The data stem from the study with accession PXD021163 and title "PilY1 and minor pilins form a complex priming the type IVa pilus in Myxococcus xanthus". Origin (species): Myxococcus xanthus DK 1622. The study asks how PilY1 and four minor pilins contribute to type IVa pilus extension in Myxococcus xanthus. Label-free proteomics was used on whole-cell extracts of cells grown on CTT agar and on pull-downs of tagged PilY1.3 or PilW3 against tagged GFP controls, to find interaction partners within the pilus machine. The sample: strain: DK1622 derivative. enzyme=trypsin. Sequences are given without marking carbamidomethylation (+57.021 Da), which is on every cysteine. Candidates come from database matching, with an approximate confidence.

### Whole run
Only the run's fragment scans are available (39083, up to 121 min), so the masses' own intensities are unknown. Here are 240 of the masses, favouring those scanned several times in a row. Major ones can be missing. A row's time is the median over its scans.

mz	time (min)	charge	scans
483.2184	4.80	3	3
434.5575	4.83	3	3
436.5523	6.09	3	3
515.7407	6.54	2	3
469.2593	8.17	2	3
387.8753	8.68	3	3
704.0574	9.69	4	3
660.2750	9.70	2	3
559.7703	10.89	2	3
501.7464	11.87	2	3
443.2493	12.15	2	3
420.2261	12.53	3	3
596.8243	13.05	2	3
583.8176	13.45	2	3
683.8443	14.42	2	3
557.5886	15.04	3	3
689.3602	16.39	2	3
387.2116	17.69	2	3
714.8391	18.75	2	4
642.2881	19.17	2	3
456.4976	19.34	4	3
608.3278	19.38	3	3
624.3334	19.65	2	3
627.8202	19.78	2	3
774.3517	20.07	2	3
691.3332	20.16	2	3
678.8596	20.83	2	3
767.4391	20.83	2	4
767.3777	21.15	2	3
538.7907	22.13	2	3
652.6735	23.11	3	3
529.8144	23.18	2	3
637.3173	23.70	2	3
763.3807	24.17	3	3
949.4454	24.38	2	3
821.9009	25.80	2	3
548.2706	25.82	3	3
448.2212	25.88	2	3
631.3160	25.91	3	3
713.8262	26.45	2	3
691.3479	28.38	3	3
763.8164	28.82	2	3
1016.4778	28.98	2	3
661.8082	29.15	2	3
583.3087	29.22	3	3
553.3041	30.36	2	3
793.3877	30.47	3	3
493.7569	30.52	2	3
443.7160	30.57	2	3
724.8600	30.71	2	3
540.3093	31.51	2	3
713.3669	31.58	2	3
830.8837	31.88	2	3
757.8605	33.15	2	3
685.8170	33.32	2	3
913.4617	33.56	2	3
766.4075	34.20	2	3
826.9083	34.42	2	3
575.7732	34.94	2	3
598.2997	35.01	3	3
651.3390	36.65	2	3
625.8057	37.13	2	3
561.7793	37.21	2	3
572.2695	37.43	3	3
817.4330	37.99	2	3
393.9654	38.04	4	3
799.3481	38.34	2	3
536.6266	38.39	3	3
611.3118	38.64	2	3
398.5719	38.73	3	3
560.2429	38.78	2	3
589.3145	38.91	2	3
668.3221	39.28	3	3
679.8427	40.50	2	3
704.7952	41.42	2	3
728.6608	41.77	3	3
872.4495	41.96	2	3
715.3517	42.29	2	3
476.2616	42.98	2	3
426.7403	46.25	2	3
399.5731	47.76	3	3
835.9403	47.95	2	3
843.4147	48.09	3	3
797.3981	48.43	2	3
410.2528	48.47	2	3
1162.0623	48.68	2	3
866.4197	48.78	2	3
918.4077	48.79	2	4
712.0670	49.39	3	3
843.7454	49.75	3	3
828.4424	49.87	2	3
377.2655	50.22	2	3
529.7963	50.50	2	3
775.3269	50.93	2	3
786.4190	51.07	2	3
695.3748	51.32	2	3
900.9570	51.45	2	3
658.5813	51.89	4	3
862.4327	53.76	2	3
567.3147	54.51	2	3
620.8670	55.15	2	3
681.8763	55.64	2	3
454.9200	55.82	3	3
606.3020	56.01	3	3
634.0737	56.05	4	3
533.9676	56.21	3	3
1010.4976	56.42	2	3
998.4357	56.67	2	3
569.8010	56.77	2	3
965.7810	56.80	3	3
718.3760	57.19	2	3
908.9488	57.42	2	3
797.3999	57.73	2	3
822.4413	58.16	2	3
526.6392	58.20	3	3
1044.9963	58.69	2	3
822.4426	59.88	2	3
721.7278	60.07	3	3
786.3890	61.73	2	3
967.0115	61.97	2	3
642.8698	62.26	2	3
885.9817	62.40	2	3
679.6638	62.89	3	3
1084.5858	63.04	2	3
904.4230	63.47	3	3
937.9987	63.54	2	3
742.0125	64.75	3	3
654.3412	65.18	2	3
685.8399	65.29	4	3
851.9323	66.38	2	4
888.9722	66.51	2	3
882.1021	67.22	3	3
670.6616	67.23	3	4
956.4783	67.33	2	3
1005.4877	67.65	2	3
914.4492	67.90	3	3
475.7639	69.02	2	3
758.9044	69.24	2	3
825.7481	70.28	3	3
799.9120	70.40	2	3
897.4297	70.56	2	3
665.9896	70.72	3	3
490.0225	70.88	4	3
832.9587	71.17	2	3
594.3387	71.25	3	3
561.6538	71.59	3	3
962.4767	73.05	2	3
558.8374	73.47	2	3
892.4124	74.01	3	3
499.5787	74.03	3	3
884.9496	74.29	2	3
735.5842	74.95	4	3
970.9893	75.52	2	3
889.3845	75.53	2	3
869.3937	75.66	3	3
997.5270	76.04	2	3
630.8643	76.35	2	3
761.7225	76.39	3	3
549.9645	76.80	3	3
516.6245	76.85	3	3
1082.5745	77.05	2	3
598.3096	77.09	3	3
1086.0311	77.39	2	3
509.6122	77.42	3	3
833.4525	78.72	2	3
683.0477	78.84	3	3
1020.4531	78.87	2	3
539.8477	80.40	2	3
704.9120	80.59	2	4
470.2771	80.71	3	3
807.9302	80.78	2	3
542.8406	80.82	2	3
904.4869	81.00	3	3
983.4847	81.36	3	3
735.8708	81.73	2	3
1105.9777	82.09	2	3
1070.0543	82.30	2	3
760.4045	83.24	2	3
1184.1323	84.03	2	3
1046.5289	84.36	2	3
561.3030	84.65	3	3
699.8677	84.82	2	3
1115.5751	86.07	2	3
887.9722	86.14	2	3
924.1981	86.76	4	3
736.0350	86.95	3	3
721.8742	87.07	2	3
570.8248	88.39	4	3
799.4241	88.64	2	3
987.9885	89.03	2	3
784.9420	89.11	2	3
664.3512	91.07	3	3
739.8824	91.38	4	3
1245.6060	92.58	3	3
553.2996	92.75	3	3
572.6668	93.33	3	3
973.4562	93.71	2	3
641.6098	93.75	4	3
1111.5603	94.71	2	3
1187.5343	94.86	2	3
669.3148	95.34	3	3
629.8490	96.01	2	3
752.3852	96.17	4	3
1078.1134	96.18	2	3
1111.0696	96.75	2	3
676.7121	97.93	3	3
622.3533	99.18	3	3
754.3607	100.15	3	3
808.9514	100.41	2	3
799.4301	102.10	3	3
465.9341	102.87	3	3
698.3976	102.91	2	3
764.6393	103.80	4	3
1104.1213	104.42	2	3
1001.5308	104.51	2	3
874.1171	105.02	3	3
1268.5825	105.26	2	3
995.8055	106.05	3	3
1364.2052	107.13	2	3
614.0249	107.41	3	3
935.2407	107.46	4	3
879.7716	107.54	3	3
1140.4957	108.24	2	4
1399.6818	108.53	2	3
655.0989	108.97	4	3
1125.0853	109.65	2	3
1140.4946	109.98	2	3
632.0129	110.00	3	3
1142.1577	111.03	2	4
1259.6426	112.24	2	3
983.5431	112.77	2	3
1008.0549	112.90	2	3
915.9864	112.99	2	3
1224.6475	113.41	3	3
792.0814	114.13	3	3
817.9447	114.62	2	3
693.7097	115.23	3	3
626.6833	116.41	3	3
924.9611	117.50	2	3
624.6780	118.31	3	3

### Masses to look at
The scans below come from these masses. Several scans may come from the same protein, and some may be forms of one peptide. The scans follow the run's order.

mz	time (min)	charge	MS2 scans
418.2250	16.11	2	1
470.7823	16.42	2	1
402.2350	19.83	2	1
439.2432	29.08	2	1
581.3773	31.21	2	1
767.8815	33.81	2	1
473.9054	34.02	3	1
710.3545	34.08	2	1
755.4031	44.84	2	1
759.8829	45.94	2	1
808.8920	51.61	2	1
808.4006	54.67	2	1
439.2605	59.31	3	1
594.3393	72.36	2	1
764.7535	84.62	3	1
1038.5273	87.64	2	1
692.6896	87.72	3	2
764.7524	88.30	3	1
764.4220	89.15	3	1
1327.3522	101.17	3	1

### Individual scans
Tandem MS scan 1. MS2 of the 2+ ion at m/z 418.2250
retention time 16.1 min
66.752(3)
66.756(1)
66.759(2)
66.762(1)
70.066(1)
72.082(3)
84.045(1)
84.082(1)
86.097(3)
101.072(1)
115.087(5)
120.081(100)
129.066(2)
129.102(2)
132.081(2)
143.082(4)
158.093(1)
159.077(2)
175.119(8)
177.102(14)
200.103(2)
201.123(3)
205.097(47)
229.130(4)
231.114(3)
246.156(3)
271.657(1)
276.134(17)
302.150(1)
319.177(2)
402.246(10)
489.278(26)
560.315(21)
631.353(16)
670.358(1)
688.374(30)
Peptide call: FGAASGVAR (confidence 99%)
Protein: Transketolase (tkt, Q1CVV7)
Interpreted peaks: imm V = 72.082; int. GA-CO = 101.072; int. AA-CO = 115.087; imm F = 120.081; int. GA = 129.066; int. AA = 143.082; y1-NH3 = 158.093; int. AS = 159.077; y1 = 175.119; a2 = 177.102; int. GAA = 200.103; b2 = 205.097; y2-NH3 = 229.130; y2 = 246.156; y6-H2O++ = 271.657; b3 = 276.134; y4 = 402.246; y5 = 489.278; y6 = 560.315; y7 = 631.353; y8-H2O = 670.358; y8 = 688.374

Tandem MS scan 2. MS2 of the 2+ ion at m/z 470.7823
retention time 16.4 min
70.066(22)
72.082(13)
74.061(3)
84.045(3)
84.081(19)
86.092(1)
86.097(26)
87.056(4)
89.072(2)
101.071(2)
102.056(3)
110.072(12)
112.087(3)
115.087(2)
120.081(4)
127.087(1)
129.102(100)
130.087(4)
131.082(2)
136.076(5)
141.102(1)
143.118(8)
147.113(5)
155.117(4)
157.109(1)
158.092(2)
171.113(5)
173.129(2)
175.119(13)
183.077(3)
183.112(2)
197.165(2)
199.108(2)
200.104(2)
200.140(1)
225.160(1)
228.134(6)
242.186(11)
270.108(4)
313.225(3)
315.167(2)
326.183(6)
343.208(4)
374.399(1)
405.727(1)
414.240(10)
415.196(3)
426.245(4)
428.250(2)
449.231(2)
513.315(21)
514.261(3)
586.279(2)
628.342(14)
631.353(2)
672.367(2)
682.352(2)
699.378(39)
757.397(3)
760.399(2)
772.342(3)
Peptide call: LKADGIPAR (confidence 99%)
Protein: Transketolase (tkt, Q1CVV7)
Interpreted peaks: imm P = 70.066; imm K-NH3 = 84.081; imm L/I = 86.097; imm R-NH3 = 112.087; int. GI-CO = 143.118; y1-H2O = 157.109; y1-NH3 = 158.092; int. GI = 171.113; y1 = 175.119; int. KA = 200.140; b2-NH3 = 225.160; b2 = 242.186; b3 = 313.225; int. KAD = 315.167; y3-NH3 = 326.183; y3 = 343.208; y8-NH3++ = 405.727; y8++ = 414.240; b4 = 428.250; y5 = 513.315; y6 = 628.342; y7-NH3 = 682.352; y7 = 699.378

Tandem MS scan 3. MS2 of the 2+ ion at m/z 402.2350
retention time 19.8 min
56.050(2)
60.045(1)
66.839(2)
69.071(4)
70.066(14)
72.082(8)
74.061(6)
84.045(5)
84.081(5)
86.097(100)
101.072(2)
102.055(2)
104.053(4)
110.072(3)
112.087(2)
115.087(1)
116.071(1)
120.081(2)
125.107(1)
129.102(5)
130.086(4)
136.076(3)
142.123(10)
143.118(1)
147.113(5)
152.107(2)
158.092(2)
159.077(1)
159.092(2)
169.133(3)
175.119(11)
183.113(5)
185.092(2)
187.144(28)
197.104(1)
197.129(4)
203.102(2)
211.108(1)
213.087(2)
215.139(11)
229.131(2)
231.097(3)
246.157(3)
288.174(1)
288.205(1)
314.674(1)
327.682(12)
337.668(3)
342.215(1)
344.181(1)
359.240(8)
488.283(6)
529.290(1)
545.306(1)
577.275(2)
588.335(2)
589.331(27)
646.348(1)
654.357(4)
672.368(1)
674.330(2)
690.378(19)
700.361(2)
Peptide call: ITTELAR (confidence 99%)
Protein: DNA-binding protein (MXAN_1894, Q1DB34)
Interpreted peaks: imm T = 74.061; imm E-H2O = 84.045; imm L/I = 86.097; imm E = 102.055; imm R-NH3 = 112.087; y1-NH3 = 158.092; y1 = 175.119; int. TT-H2O = 185.092; a2 = 187.144; b2-H2O = 197.129; int. TT = 203.102; int. TE-H2O = 213.087; b2 = 215.139; y2-NH3 = 229.131; int. TE = 231.097; y2 = 246.157; y3-NH3 = 342.215; int. TEL = 344.181; y3 = 359.240; y4 = 488.283; y5 = 589.331; y6-H2O = 672.368; y6 = 690.378

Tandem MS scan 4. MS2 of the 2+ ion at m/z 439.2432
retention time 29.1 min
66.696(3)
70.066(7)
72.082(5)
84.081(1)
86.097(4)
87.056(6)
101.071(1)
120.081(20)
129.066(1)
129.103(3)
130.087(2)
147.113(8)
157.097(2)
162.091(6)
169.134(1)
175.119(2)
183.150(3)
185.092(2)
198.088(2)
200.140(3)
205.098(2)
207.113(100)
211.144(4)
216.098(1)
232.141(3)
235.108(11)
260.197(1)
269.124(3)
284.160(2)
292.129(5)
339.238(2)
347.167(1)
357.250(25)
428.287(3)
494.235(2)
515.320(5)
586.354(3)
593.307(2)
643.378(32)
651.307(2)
Peptide call: SFGASAPLK (confidence 50%); else SFGASAPIK (confidence 50%)
Mass alone cannot separate the I and L versions.
Protein: Transketolase (tkt, Q1CVV7)
Interpreted peaks (first sequence): imm P = 70.066; imm K-NH3 = 84.081; imm L/I = 86.097; int. GA-CO = 101.071; imm F = 120.081; int. GA = 129.066; y1-H2O = 129.103; y1-NH3 = 130.087; y1 = 147.113; int. PL-CO = 183.150; int. GAS-H2O = 198.088; int. FG = 205.098; a2 = 207.113; int. PL = 211.144; int. GAS = 216.098; b2 = 235.108; y2 = 260.197; b3 = 292.129; y3-H2O = 339.238; y3 = 357.250; y4 = 428.287; y5 = 515.320; y6 = 586.354; y7 = 643.378
Probable co-eluting peptide: SPVVFDGR, charge 2, m/z 438.73; its peaks: y1 = 175.119; b2 = 185.092; y2 = 232.141; b3 = 284.160; y3 = 347.167; y4 = 494.235; y5 = 593.307

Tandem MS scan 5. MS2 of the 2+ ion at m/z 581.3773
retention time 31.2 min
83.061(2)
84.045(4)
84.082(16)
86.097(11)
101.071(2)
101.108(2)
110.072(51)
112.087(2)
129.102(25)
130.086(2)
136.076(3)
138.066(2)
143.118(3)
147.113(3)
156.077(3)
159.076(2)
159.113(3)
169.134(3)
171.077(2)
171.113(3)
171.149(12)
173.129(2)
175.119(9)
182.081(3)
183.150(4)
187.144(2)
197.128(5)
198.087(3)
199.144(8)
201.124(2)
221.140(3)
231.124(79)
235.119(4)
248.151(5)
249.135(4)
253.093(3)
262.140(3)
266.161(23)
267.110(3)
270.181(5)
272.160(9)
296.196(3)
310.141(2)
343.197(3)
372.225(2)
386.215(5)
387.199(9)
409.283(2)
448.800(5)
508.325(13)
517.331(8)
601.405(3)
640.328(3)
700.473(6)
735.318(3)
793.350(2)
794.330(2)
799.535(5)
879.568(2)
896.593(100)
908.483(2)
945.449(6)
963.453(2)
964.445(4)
Peptide call: KHPVVLVLTR (confidence 99%)
Protein: Transketolase (tkt, Q1CVV7)
Interpreted peaks: imm K-NH3 = 84.082; imm L/I = 86.097; a1 = 101.108; imm H = 110.072; imm R-NH3 = 112.087; int. PV-CO = 169.134; y1 = 175.119; int. PV = 197.128; int. HP = 235.119; b2-H2O = 248.151; b2-NH3 = 249.135; b2 = 266.161; int. PVV = 296.196; y3-NH3 = 372.225; int. PVVL = 409.283; y8++ = 448.800; y9-H2O++ = 508.325; y9++ = 517.331; y5 = 601.405; y6 = 700.473; y7 = 799.535; y8-NH3 = 879.568; y8 = 896.593
Probable co-eluting peptide: VVAVEYDPNR, charge 2, m/z 581.30; its peaks: b2 = 199.144; b3 = 270.181; y3 = 386.215; y6 = 793.350; y8 = 963.453

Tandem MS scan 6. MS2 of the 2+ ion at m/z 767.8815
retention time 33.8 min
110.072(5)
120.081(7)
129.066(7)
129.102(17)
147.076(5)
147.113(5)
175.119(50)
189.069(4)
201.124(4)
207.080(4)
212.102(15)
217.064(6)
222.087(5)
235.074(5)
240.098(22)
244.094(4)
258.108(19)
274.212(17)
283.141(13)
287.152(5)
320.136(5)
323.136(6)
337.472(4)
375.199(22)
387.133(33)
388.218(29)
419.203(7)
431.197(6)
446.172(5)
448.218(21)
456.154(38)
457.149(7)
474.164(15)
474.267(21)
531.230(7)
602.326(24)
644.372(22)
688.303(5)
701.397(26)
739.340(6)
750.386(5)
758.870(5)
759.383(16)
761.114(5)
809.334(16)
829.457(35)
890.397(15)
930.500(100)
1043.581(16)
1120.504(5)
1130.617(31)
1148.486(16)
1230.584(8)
Peptide call: EQM(+15.99)SLTQVQVAER (confidence 99%)
Protein: DNA-binding protein (MXAN_1894, Q1DB34)
Interpreted peaks: y1 = 175.119; int. SL = 201.124; int. M(+15.99)S-CO = 207.080; int. M(+15.99)S-H2O = 217.064; int. M(+15.99)S = 235.074; b2-H2O = 240.098; b2 = 258.108; y3 = 375.199; b3-H2O = 387.133; b4-H2O = 474.164; y4 = 474.267; y5 = 602.326; b6-H2O = 688.303; y6 = 701.397; p-H2O++ = 758.870; y7 = 829.457; y8 = 930.500; y9 = 1043.581; y10 = 1130.617

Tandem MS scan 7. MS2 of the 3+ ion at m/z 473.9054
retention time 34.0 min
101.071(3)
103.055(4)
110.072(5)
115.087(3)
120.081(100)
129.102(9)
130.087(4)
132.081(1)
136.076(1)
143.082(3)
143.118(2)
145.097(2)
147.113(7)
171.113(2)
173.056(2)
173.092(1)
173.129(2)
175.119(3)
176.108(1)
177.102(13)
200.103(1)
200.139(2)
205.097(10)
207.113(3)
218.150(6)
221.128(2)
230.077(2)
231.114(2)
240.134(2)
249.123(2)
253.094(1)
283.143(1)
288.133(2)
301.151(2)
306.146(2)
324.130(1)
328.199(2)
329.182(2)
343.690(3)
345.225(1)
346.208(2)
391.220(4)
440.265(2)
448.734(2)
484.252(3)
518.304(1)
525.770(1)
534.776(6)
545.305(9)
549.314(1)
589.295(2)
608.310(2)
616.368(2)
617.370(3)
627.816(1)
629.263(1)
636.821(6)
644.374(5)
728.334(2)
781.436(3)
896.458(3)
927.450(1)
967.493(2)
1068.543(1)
Peptide call: FGFTADHVAQQAK (confidence 99%)
Protein: Transketolase (tkt, Q1CVV7)
Interpreted peaks: imm Q = 101.071; imm H = 110.072; imm F = 120.081; y1-H2O = 129.102; y1-NH3 = 130.087; int. VA-CO = 143.118; int. TA-CO = 145.097; y1 = 147.113; int. VA = 171.113; int. TA = 173.092; a2 = 177.102; int. AQ = 200.103; y2-H2O = 200.139; b2 = 205.097; y2 = 218.150; int. FT-CO = 221.128; int. FT-H2O = 231.114; int. FT = 249.123; int. DH = 253.094; int. GFT-H2O = 288.133; int. GFT = 306.146; int. ADH = 324.130; y3-H2O = 328.199; y3-NH3 = 329.182; y3 = 346.208; y7++ = 391.220; y8++ = 448.734; y9++ = 484.252; y10-H2O++ = 525.770; y10++ = 534.776; y5 = 545.305; y11++ = 608.310; y12-H2O++ = 627.816; y12++ = 636.821; y6 = 644.374; y7 = 781.436; y8 = 896.458; y9 = 967.493; y10 = 1068.543

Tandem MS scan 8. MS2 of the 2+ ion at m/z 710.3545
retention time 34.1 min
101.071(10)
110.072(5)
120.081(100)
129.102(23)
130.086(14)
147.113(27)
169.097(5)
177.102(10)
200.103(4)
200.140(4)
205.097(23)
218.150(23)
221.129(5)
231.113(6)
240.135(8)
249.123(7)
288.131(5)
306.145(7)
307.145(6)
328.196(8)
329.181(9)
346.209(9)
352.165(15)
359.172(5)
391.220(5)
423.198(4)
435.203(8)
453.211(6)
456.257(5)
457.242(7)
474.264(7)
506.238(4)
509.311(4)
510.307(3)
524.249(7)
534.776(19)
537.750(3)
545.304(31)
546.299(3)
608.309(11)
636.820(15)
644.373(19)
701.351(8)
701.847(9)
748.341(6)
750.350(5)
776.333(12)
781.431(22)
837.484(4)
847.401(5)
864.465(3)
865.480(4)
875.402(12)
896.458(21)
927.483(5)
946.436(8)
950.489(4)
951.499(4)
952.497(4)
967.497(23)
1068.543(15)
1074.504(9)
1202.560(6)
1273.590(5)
Same neutral mass as scan 7, in a different charge state and at about the same time. Shared peaks include that scan's y7, y7++, y8, y9, y10, y10++, y11++ and y12++.
Peptide call: FGFTADHVAQQAK (confidence 99%)
Protein: Transketolase (tkt, Q1CVV7)
Interpreted peaks: imm Q = 101.071; imm H = 110.072; imm F = 120.081; y1-H2O = 129.102; y1-NH3 = 130.086; y1 = 147.113; a2 = 177.102; int. AQ = 200.103; y2-H2O = 200.140; b2 = 205.097; y2 = 218.150; int. FT-CO = 221.129; int. FT-H2O = 231.113; int. FT = 249.123; int. GFT = 306.145; y3-H2O = 328.196; y3-NH3 = 329.181; y3 = 346.209; b3 = 352.165; y7++ = 391.220; int. ADHV = 423.198; b4-H2O = 435.203; b4 = 453.211; y4-H2O = 456.257; y4-NH3 = 457.242; y4 = 474.264; b5-H2O = 506.238; b5 = 524.249; y10++ = 534.776; b10++ = 537.750; y5 = 545.304; y11++ = 608.309; y12++ = 636.820; y6 = 644.373; p-H2O++ = 701.351; p-NH3++ = 701.847; a7 = 748.341; b7 = 776.333; y7 = 781.431; b8 = 875.402; y8 = 896.458; b9 = 946.436; y9 = 967.497; y10 = 1068.543; b10 = 1074.504; b11 = 1202.560; b12 = 1273.590

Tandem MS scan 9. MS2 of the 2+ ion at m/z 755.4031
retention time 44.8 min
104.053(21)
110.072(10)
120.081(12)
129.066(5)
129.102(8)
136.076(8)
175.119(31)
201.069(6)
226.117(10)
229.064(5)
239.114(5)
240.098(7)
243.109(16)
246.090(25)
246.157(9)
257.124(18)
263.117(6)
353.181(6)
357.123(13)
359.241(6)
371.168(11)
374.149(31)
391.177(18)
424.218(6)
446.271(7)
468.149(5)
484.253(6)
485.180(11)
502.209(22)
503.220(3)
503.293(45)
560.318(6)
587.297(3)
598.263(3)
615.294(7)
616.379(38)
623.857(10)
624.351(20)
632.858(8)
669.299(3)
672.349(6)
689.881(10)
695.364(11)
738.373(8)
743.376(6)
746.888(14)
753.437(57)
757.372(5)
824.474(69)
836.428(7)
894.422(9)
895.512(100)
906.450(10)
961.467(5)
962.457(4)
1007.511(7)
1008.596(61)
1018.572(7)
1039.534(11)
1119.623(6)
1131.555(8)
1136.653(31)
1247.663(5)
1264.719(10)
Peptide call: MNQQLAAHLGSIAR (confidence 99%)
Protein: DNA-binding protein (MXAN_1894, Q1DB34)
Interpreted peaks: imm M = 104.053; imm H = 110.072; y1 = 175.119; b2-NH3 = 229.064; int. NQ = 243.109; b2 = 246.090; y2 = 246.157; int. QQ = 257.124; b3-NH3 = 357.123; y3 = 359.241; int. NQQ = 371.168; b3 = 374.149; y4 = 446.271; int. NQQL = 484.253; b4-NH3 = 485.180; b4 = 502.209; y5 = 503.293; y11-NH3++ = 560.318; a5 = 587.297; b5-NH3 = 598.263; b5 = 615.294; y6 = 616.379; y12-H2O++ = 623.857; y12-NH3++ = 624.351; y12++ = 632.858; b6-NH3 = 669.299; y13++ = 689.881; p-NH3++ = 746.888; y7 = 753.437; b7 = 757.372; y8 = 824.474; b8 = 894.422; y9 = 895.512; b9 = 1007.511; y10 = 1008.596; y11-NH3 = 1119.623; y11 = 1136.653; y12 = 1264.719
Probable co-eluting peptide: HVVLGSNELANPQYAANPTNR, charge 3, m/z 755.72; its peaks: y7 = 743.376; b8 = 836.428; y8 = 906.450; y10 = 1131.555

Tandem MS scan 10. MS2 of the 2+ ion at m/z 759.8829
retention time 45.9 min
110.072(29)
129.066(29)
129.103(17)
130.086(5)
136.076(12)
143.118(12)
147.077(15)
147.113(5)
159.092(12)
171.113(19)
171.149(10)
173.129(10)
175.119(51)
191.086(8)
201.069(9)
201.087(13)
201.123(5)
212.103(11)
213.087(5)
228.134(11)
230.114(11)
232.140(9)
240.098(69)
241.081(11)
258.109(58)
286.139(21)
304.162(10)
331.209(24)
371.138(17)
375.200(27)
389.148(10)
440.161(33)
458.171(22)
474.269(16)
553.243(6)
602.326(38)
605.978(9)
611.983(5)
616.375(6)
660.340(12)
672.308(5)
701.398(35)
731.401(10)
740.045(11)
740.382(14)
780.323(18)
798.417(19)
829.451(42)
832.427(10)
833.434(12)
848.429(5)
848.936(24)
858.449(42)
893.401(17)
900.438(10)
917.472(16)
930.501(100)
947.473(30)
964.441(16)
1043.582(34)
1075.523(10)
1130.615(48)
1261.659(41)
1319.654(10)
Against scan 6, this peptide measures about 16.00 Da lighter. The peaks in common include scan 6's y3, y4, y5, y6, y7, y8, y9 and y10.
Peptide call: EQMSLTQVQVAER (confidence 99%)
Protein: DNA-binding protein (MXAN_1894, Q1DB34)
Interpreted peaks: int. VA-CO = 143.118; int. VA = 171.113; int. SL-CO = 173.129; y1 = 175.119; int. AE = 201.087; int. SL = 201.123; int. QV = 228.134; a2 = 230.114; b2-H2O = 240.098; b2-NH3 = 241.081; b2 = 258.109; y2 = 304.162; b3-H2O = 371.138; y3 = 375.200; b3 = 389.148; b4-H2O = 458.171; y4 = 474.269; y5 = 602.326; b6-H2O = 672.308; y6 = 701.398; y7 = 829.451; y8 = 930.501; y9 = 1043.582; y10 = 1130.615; y11 = 1261.659

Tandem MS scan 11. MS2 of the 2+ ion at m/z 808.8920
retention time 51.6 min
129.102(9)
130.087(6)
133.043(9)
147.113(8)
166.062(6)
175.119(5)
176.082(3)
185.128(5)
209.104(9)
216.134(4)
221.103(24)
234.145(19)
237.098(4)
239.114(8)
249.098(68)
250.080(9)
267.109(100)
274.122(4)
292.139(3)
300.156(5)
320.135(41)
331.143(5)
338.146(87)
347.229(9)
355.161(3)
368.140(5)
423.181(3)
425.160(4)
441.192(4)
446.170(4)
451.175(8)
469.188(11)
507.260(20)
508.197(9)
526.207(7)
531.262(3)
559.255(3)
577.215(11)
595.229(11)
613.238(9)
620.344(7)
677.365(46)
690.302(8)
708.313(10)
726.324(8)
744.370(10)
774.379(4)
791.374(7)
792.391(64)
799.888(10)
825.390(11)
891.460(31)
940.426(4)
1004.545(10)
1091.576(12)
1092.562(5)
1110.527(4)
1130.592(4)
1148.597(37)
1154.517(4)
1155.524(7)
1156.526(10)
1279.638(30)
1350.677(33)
Peptide call: EHAMGSIVN(+0.98)GLCLSK (confidence 99%)
Protein: Transketolase (tkt, Q1CVV7)
Interpreted peaks: y1-H2O = 129.102; y1-NH3 = 130.087; imm C(cam) = 133.043; y1 = 147.113; int. HA = 209.104; y2-H2O = 216.134; y2 = 234.145; a2 = 239.114; b2-H2O = 249.098; b2 = 267.109; int. LC = 274.122; b3-H2O = 320.135; int. GLC = 331.143; b3 = 338.146; y3 = 347.229; a4 = 441.192; int. N(+0.98)GLC = 446.170; b4-H2O = 451.175; b4 = 469.188; y4 = 507.260; b5-H2O = 508.197; b5 = 526.207; b6-H2O = 595.229; b6 = 613.238; y5 = 620.344; y6 = 677.365; b7-H2O = 708.313; b7 = 726.324; y14++ = 744.370; y7-H2O = 774.379; y7 = 792.391; p-H2O++ = 799.888; b8 = 825.390; y8 = 891.460; b9 = 940.426; y9 = 1004.545; y10 = 1091.576; b11 = 1110.527; y11-H2O = 1130.592; y11 = 1148.597; y12 = 1279.638; y13 = 1350.677

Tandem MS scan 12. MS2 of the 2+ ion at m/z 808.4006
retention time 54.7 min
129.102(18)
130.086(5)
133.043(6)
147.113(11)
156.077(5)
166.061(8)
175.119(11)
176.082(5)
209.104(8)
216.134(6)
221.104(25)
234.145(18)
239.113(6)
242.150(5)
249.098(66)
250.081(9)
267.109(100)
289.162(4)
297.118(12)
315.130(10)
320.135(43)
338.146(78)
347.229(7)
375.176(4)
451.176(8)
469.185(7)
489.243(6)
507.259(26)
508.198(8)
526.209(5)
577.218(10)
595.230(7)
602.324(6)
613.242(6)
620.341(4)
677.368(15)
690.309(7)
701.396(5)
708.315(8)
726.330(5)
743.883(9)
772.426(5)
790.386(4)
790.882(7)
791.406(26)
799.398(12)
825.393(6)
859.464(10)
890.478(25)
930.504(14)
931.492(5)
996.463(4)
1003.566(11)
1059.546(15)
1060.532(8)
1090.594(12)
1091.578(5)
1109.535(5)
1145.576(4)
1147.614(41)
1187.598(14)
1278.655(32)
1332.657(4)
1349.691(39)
Against scan 11, this peptide measures about 0.98 Da lighter. The peaks in common include scan 11's b7, b8, y1, y2, y3, y4, y5 and y6. Shifted by that mass: scan 11's b11 to 1109.535, y7 to 791.406, y8 to 890.478, y9 to 1003.566, y10 to 1090.594.
Peptide call: EHAMGSIVNGLCLSK (confidence 99%)
Protein: Transketolase (tkt, Q1CVV7)
Interpreted peaks: y1-H2O = 129.102; y1-NH3 = 130.086; imm C(cam) = 133.043; y1 = 147.113; int. HA = 209.104; y2-H2O = 216.134; y2 = 234.145; a2 = 239.113; b2-H2O = 249.098; b2 = 267.109; b3-H2O = 320.135; b3 = 338.146; y3 = 347.229; b4-H2O = 451.176; b4 = 469.185; y4 = 507.259; b5-H2O = 508.198; b5 = 526.209; b6-H2O = 595.230; b6 = 613.242; y5 = 620.341; y6 = 677.368; b7-H2O = 708.315; b7 = 726.330; y14++ = 743.883; y7 = 791.406; p-H2O++ = 799.398; b8 = 825.393; y8 = 890.478; b10 = 996.463; y9 = 1003.566; y10 = 1090.594; b11 = 1109.535; y11 = 1147.614; y12 = 1278.655; y13-NH3 = 1332.657; y13 = 1349.691

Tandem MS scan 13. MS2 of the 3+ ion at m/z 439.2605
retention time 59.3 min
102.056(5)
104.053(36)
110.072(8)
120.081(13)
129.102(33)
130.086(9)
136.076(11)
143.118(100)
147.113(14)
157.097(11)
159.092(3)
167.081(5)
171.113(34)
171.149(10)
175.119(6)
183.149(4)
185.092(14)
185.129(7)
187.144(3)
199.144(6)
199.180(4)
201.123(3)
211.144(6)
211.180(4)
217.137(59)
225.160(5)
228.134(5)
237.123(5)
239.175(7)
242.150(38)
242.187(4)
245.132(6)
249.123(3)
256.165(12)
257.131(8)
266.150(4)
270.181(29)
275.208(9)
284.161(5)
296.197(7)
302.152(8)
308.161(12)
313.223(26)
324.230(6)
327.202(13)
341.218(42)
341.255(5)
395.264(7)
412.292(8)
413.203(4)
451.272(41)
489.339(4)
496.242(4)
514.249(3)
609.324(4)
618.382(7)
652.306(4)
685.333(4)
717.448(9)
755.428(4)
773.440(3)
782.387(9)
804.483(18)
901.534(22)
Peptide call: GLMIPSVETLKK (confidence 99%)
Protein: DNA-binding protein (MXAN_1894, Q1DB34)
Interpreted peaks: imm E = 102.056; imm M = 104.053; y1-H2O = 129.102; y1-NH3 = 130.086; a2 = 143.118; y1 = 147.113; b2 = 171.113; int. PSV-H2O = 266.150; y2 = 275.208; int. PSV = 284.161; b3 = 302.152; int. PSVE = 413.203; y8++ = 451.272; y4 = 489.339; int. PSVET = 514.249; y5 = 618.382; y6 = 717.448; y7 = 804.483; y8 = 901.534

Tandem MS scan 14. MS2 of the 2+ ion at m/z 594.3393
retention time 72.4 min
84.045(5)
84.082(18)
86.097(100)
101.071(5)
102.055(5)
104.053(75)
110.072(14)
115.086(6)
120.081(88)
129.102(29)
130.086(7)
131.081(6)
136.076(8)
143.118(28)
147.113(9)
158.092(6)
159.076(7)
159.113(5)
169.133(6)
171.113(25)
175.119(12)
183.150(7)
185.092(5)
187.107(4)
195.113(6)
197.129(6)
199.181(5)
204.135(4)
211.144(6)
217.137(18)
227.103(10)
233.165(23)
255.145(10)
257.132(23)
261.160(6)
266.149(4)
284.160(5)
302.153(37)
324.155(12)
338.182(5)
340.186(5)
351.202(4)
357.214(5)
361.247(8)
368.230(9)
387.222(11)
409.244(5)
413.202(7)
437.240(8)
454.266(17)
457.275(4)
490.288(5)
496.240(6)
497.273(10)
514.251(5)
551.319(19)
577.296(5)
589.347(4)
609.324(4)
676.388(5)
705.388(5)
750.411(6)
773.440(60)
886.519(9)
Relative to scan 13, this peptide measures about 128.10 Da lighter. The peaks in common include scan 13's b2, b3 and y1. Moved by the same mass, divided by the ion's charge: that scan's y4 to 361.247 (y3 here), y5 to 490.288 (y4 here), y7 to 676.388 (y6 here), y8 to 773.440 (y7 here), y8++ to 387.222 (y7++ here).
Peptide call: GLMIPSVETLK (confidence 99%)
Protein: DNA-binding protein (MXAN_1894, Q1DB34)
Interpreted peaks: imm E-H2O = 84.045; imm K-NH3 = 84.082; imm L/I = 86.097; imm E = 102.055; imm M = 104.053; y1-H2O = 129.102; y1-NH3 = 130.086; a2 = 143.118; y1 = 147.113; int. SV-CO = 159.113; b2 = 171.113; int. IP-CO = 183.150; int. PS = 185.092; int. SV = 187.107; int. IP = 211.144; int. PSV-H2O = 266.149; int. PSV = 284.160; b3 = 302.153; y3 = 361.247; y7++ = 387.222; int. PSVE = 413.202; y4 = 490.288; int. PSVET = 514.251; y6 = 676.388; y7 = 773.440; y8 = 886.519

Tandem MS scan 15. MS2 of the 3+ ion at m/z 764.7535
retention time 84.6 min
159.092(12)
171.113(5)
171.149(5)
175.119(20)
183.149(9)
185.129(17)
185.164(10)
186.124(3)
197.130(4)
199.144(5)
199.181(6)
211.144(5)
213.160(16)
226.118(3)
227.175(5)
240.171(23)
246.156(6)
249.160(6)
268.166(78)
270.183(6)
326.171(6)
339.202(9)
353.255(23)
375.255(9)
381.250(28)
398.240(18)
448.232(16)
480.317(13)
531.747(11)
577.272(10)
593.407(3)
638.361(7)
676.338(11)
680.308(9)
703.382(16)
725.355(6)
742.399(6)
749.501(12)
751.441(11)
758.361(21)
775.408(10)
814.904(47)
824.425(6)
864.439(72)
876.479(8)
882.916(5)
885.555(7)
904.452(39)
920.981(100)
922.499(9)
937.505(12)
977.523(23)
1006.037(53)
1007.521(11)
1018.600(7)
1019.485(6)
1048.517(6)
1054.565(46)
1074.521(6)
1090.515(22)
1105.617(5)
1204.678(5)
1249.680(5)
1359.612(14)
Peptide call: AIPGIIVLRPGDAN(+0.98)EVVESWR (confidence 99%)
Protein: Transketolase (tkt, Q1CVV7)
Interpreted peaks: imm W = 159.092; int. GI = 171.113; int. VV-CO = 171.149; y1 = 175.119; int. IP-CO = 183.149; b2 = 185.129; int. IV-CO = 185.164; int. VV = 199.144; int. II-CO = 199.181; int. IP = 211.144; int. IV = 213.160; int. II = 227.175; int. IPG = 268.166; b4 = 339.202; int. IPGI = 381.250; y3 = 448.232; int. PGIIV = 480.317; y4 = 577.272; y5 = 676.338; y12++ = 680.308; y13++ = 758.361; y6 = 775.408; y14++ = 814.904; y15++ = 864.439; y7 = 904.452; y16++ = 920.981; y17++ = 977.523; y18++ = 1006.037; y8 = 1019.485; y19++ = 1054.565; y9 = 1090.515; y12 = 1359.612

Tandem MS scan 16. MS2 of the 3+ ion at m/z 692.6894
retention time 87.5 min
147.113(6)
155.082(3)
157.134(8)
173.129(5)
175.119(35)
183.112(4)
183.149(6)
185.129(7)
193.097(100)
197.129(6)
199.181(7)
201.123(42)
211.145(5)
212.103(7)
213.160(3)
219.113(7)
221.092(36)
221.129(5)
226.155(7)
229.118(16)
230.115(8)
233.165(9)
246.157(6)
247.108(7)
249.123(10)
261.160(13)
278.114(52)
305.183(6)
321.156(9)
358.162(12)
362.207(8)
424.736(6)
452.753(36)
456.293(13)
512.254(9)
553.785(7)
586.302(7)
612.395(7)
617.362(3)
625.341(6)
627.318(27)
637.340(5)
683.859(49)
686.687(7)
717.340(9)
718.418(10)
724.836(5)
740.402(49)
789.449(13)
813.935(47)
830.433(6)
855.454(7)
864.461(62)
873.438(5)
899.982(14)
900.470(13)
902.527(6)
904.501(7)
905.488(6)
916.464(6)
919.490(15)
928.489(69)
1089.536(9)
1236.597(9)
Peptide call: GYGATFLIFSDYERPAIR (confidence 99%)
Protein: Transketolase (tkt, Q1CVV7)
Interpreted peaks: int. AI-CO = 157.134; y1 = 175.119; int. AI = 185.129; a2 = 193.097; int. GAT-H2O = 212.103; b2 = 221.092; int. TF-CO = 221.129; int. GAT = 230.115; int. FL-CO = 233.165; int. TF = 249.123; int. FL = 261.160; b3 = 278.114; int. TFL = 362.207; y7++ = 452.753; y4 = 456.293; y9++ = 553.785; y5 = 612.395; y10++ = 627.318; y11++ = 683.859; p-H2O+++ = 686.687; y12++ = 740.402; y13++ = 813.935; y14-H2O++ = 855.454; y14++ = 864.461; y15++ = 899.982; y7 = 904.501; y16-H2O++ = 919.490; y16++ = 928.489; y9-NH3 = 1089.536; y10-NH3 = 1236.597

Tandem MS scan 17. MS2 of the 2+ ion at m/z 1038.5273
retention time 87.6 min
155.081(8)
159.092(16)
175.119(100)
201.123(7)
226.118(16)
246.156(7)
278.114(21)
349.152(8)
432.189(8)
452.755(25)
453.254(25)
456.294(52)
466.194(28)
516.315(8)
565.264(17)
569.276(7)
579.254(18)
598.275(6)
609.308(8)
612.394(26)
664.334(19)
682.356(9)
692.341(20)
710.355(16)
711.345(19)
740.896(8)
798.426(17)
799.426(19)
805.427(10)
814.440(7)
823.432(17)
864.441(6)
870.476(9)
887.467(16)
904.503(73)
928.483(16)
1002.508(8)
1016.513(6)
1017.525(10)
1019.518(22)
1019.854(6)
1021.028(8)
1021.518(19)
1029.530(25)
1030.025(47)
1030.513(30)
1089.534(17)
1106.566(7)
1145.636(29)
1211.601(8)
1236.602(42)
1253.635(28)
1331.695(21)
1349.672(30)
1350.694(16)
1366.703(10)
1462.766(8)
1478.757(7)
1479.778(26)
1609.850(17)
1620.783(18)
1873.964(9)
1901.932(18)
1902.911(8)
The same neutral mass as scan 16, in a different charge state and at about the same time. Shared peaks include that scan's b3, y1, y4, y5, y7 and y16++.
Peptide call: GYGATFLIFSDYERPAIR (confidence 99%)
Protein: Transketolase (tkt, Q1CVV7)
Interpreted peaks: y1 = 175.119; b3 = 278.114; b4 = 349.152; b5-H2O = 432.189; y4 = 456.294; b6-H2O = 579.254; y5 = 612.394; a7 = 682.356; b7-H2O = 692.341; b7 = 710.355; b8-H2O = 805.427; b8 = 823.432; y7-NH3 = 887.467; y7 = 904.503; y16++ = 928.483; y8-NH3 = 1002.508; y8 = 1019.518; p-H2O++ = 1029.530; p-NH3++ = 1030.025; y9-NH3 = 1089.534; y9 = 1106.566; y10-NH3 = 1236.602; y10 = 1253.635; y11-NH3 = 1349.672; y11 = 1366.703; y12-NH3 = 1462.766; y12 = 1479.778; y13-NH3 = 1609.850; b14 = 1620.783; b17 = 1901.932

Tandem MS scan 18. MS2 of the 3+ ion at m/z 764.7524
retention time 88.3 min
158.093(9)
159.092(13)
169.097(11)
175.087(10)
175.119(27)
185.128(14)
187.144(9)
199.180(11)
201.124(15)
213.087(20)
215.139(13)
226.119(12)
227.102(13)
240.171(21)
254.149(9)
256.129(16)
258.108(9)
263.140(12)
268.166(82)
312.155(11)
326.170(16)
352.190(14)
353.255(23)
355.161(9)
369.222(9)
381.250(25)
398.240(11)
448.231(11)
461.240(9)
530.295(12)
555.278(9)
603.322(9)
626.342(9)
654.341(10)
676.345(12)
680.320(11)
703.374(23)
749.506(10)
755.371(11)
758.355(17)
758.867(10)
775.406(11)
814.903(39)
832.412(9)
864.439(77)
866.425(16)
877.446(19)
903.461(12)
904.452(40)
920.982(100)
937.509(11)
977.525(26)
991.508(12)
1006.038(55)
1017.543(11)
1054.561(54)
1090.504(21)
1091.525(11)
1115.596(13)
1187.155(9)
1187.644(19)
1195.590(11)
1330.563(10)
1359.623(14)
Same precursor as scan 15, but 4 min later. The peaks in common include that scan's y12++, y13++, y14++, y15++, y16++, y17++, y18++ and y19++.
Peptide call: AIPGIIVLRPGDAN(+0.98)EVVESWR (confidence 98%)
Protein: Transketolase (tkt, Q1CVV7)
Interpreted peaks: y1-NH3 = 158.093; imm W = 159.092; y1 = 175.119; b2 = 185.128; int. IPG = 268.166; int. IPGI = 381.250; y3 = 448.231; y5 = 676.345; y12++ = 680.320; y19+++ = 703.374; y13++ = 758.355; y6 = 775.406; y14++ = 814.903; y15++ = 864.439; y7 = 904.452; y16++ = 920.982; y17++ = 977.525; y18++ = 1006.038; y19++ = 1054.561; y9 = 1090.504; y12 = 1359.623

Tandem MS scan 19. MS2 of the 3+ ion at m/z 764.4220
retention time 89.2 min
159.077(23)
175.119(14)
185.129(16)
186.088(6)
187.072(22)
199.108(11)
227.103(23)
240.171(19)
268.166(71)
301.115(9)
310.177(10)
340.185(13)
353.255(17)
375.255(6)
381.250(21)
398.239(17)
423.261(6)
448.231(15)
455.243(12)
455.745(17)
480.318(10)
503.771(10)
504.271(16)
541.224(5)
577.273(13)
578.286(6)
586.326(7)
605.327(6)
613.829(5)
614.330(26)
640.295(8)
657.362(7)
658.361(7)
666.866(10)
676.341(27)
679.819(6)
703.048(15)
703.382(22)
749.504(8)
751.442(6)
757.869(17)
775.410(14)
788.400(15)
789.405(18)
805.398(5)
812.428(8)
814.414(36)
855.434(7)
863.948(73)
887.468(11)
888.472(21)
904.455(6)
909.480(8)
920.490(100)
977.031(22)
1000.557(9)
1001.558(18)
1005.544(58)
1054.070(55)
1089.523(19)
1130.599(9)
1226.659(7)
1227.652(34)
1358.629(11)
Compared with scan 18, the neutral mass is about 0.99 Da lighter. Recurring here: that scan's b2, y1, y3, y5, y6 and y7. Shifted by that mass, divided by the ion's charge: scan 18's y9 to 1089.523, y12 to 1358.629, y12++ to 679.819, y13++ to 757.869, y14++ to 814.414.
Peptide call: AIPGIIVLRPGDANEVVESWR (confidence 99%)
Protein: Transketolase (tkt, Q1CVV7)
Interpreted peaks: int. DA-CO = 159.077; y1 = 175.119; b2 = 185.129; int. AN = 186.088; int. DA = 187.072; int. IPG = 268.166; int. DAN = 301.115; int. IPGI = 381.250; y3 = 448.231; int. PGIIV = 480.318; y4 = 577.273; y5 = 676.341; y12++ = 679.819; y19+++ = 703.048; y19+++ 13C = 703.382; y13++ = 757.869; y6 = 775.410; y14++ = 814.414; y15-NH3++ = 855.434; y15++ = 863.948; y7 = 904.455; y16++ = 920.490; y17++ = 977.031; y18++ = 1005.544; y19++ = 1054.070; y9 = 1089.523; y12 = 1358.629

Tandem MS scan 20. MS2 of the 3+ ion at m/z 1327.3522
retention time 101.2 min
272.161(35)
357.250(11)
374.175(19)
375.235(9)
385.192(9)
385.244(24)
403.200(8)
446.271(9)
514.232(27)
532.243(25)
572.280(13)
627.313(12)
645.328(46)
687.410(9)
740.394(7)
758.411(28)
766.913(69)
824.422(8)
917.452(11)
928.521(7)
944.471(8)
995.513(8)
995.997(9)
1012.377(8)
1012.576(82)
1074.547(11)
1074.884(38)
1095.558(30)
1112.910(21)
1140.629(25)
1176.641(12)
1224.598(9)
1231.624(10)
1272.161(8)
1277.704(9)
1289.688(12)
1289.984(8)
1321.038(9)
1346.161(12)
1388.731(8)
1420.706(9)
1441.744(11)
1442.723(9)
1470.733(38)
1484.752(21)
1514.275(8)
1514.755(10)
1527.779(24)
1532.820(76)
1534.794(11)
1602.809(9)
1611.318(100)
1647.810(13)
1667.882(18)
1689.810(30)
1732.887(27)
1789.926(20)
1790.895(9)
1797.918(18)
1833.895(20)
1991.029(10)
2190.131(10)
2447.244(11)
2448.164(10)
Peptide call: LSALMELPAIHIFTHDSIGVGEDGPTHQPVEQLASLR picked at isotope +1 (confidence 90%)
Protein: Transketolase (tkt, Q1CVV7)
Interpreted peaks: b3 = 272.161; a4 = 357.250; int. LME = 374.175; y3 = 375.235; b4 = 385.244; int. SALM = 403.200; y4 = 446.271; b6-H2O = 627.313; b6 = 645.328; y6 = 687.410; b7-H2O = 740.394; b7 = 758.411; y14++ = 766.913; y15++ = 824.422; y17++ = 917.452; b18++ = 995.513; y9 = 1012.576; y21++ = 1095.558; y10 = 1140.629; b11 = 1176.641; y11 = 1277.704; y27++ = 1470.733; y14 = 1532.820; y30-NH3++ = 1602.809; y30++ = 1611.318; y31++ = 1667.882; b16 = 1789.926; y33++ = 1797.918; y17 = 1833.895; y21 = 2190.131; b23 = 2447.244

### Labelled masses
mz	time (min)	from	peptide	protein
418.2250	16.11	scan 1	FGAASGVAR	tkt
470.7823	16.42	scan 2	LKADGIPAR	tkt
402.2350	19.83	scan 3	ITTELAR	DNA-binding protein (Q1DB34)
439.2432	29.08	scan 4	SFGASAPLK (I or L uncertain)	tkt
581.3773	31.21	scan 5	KHPVVLVLTR	tkt
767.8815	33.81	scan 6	EQM(+15.99)SLTQVQVAER	DNA-binding protein (Q1DB34)
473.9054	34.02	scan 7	FGFTADHVAQQAK	tkt
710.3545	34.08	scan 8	FGFTADHVAQQAK	tkt
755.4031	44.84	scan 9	MNQQLAAHLGSIAR	DNA-binding protein (Q1DB34)
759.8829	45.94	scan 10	EQMSLTQVQVAER	DNA-binding protein (Q1DB34)
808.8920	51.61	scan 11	EHAMGSIVN(+0.98)GLCLSK	tkt
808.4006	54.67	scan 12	EHAMGSIVNGLCLSK	tkt
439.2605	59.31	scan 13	GLMIPSVETLKK	DNA-binding protein (Q1DB34)
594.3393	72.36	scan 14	GLMIPSVETLK	DNA-binding protein (Q1DB34)
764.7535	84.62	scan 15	AIPGIIVLRPGDAN(+0.98)EVVESWR	tkt
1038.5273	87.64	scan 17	GYGATFLIFSDYERPAIR	tkt
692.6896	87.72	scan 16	GYGATFLIFSDYERPAIR	tkt
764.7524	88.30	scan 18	AIPGIIVLRPGDAN(+0.98)EVVESWR	tkt
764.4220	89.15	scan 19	AIPGIIVLRPGDANEVVESWR	tkt
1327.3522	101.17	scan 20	LSALMELPAIHIFTHDSIGVGEDGPTHQPVEQLASLR picked at isotope +1	tkt

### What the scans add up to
- Scans 1, 2, 4, 5, 7, 8, 11, 12, 15, 16, 17, 18, 19 and 20: 9 peptides of Transketolase (tkt, Q1CVV7). These scans cover residues 427-441, 444-519, 526-535, 546-554, 588-596, 651-659 and 665-677 of its 687 residues.
- Scans 3, 6, 9, 10, 13 and 14: 5 peptides of DNA-binding protein (MXAN_1894, Q1DB34). These scans cover residues 1-14, 18-30, 44-55 and 109-115 of its 115 residues.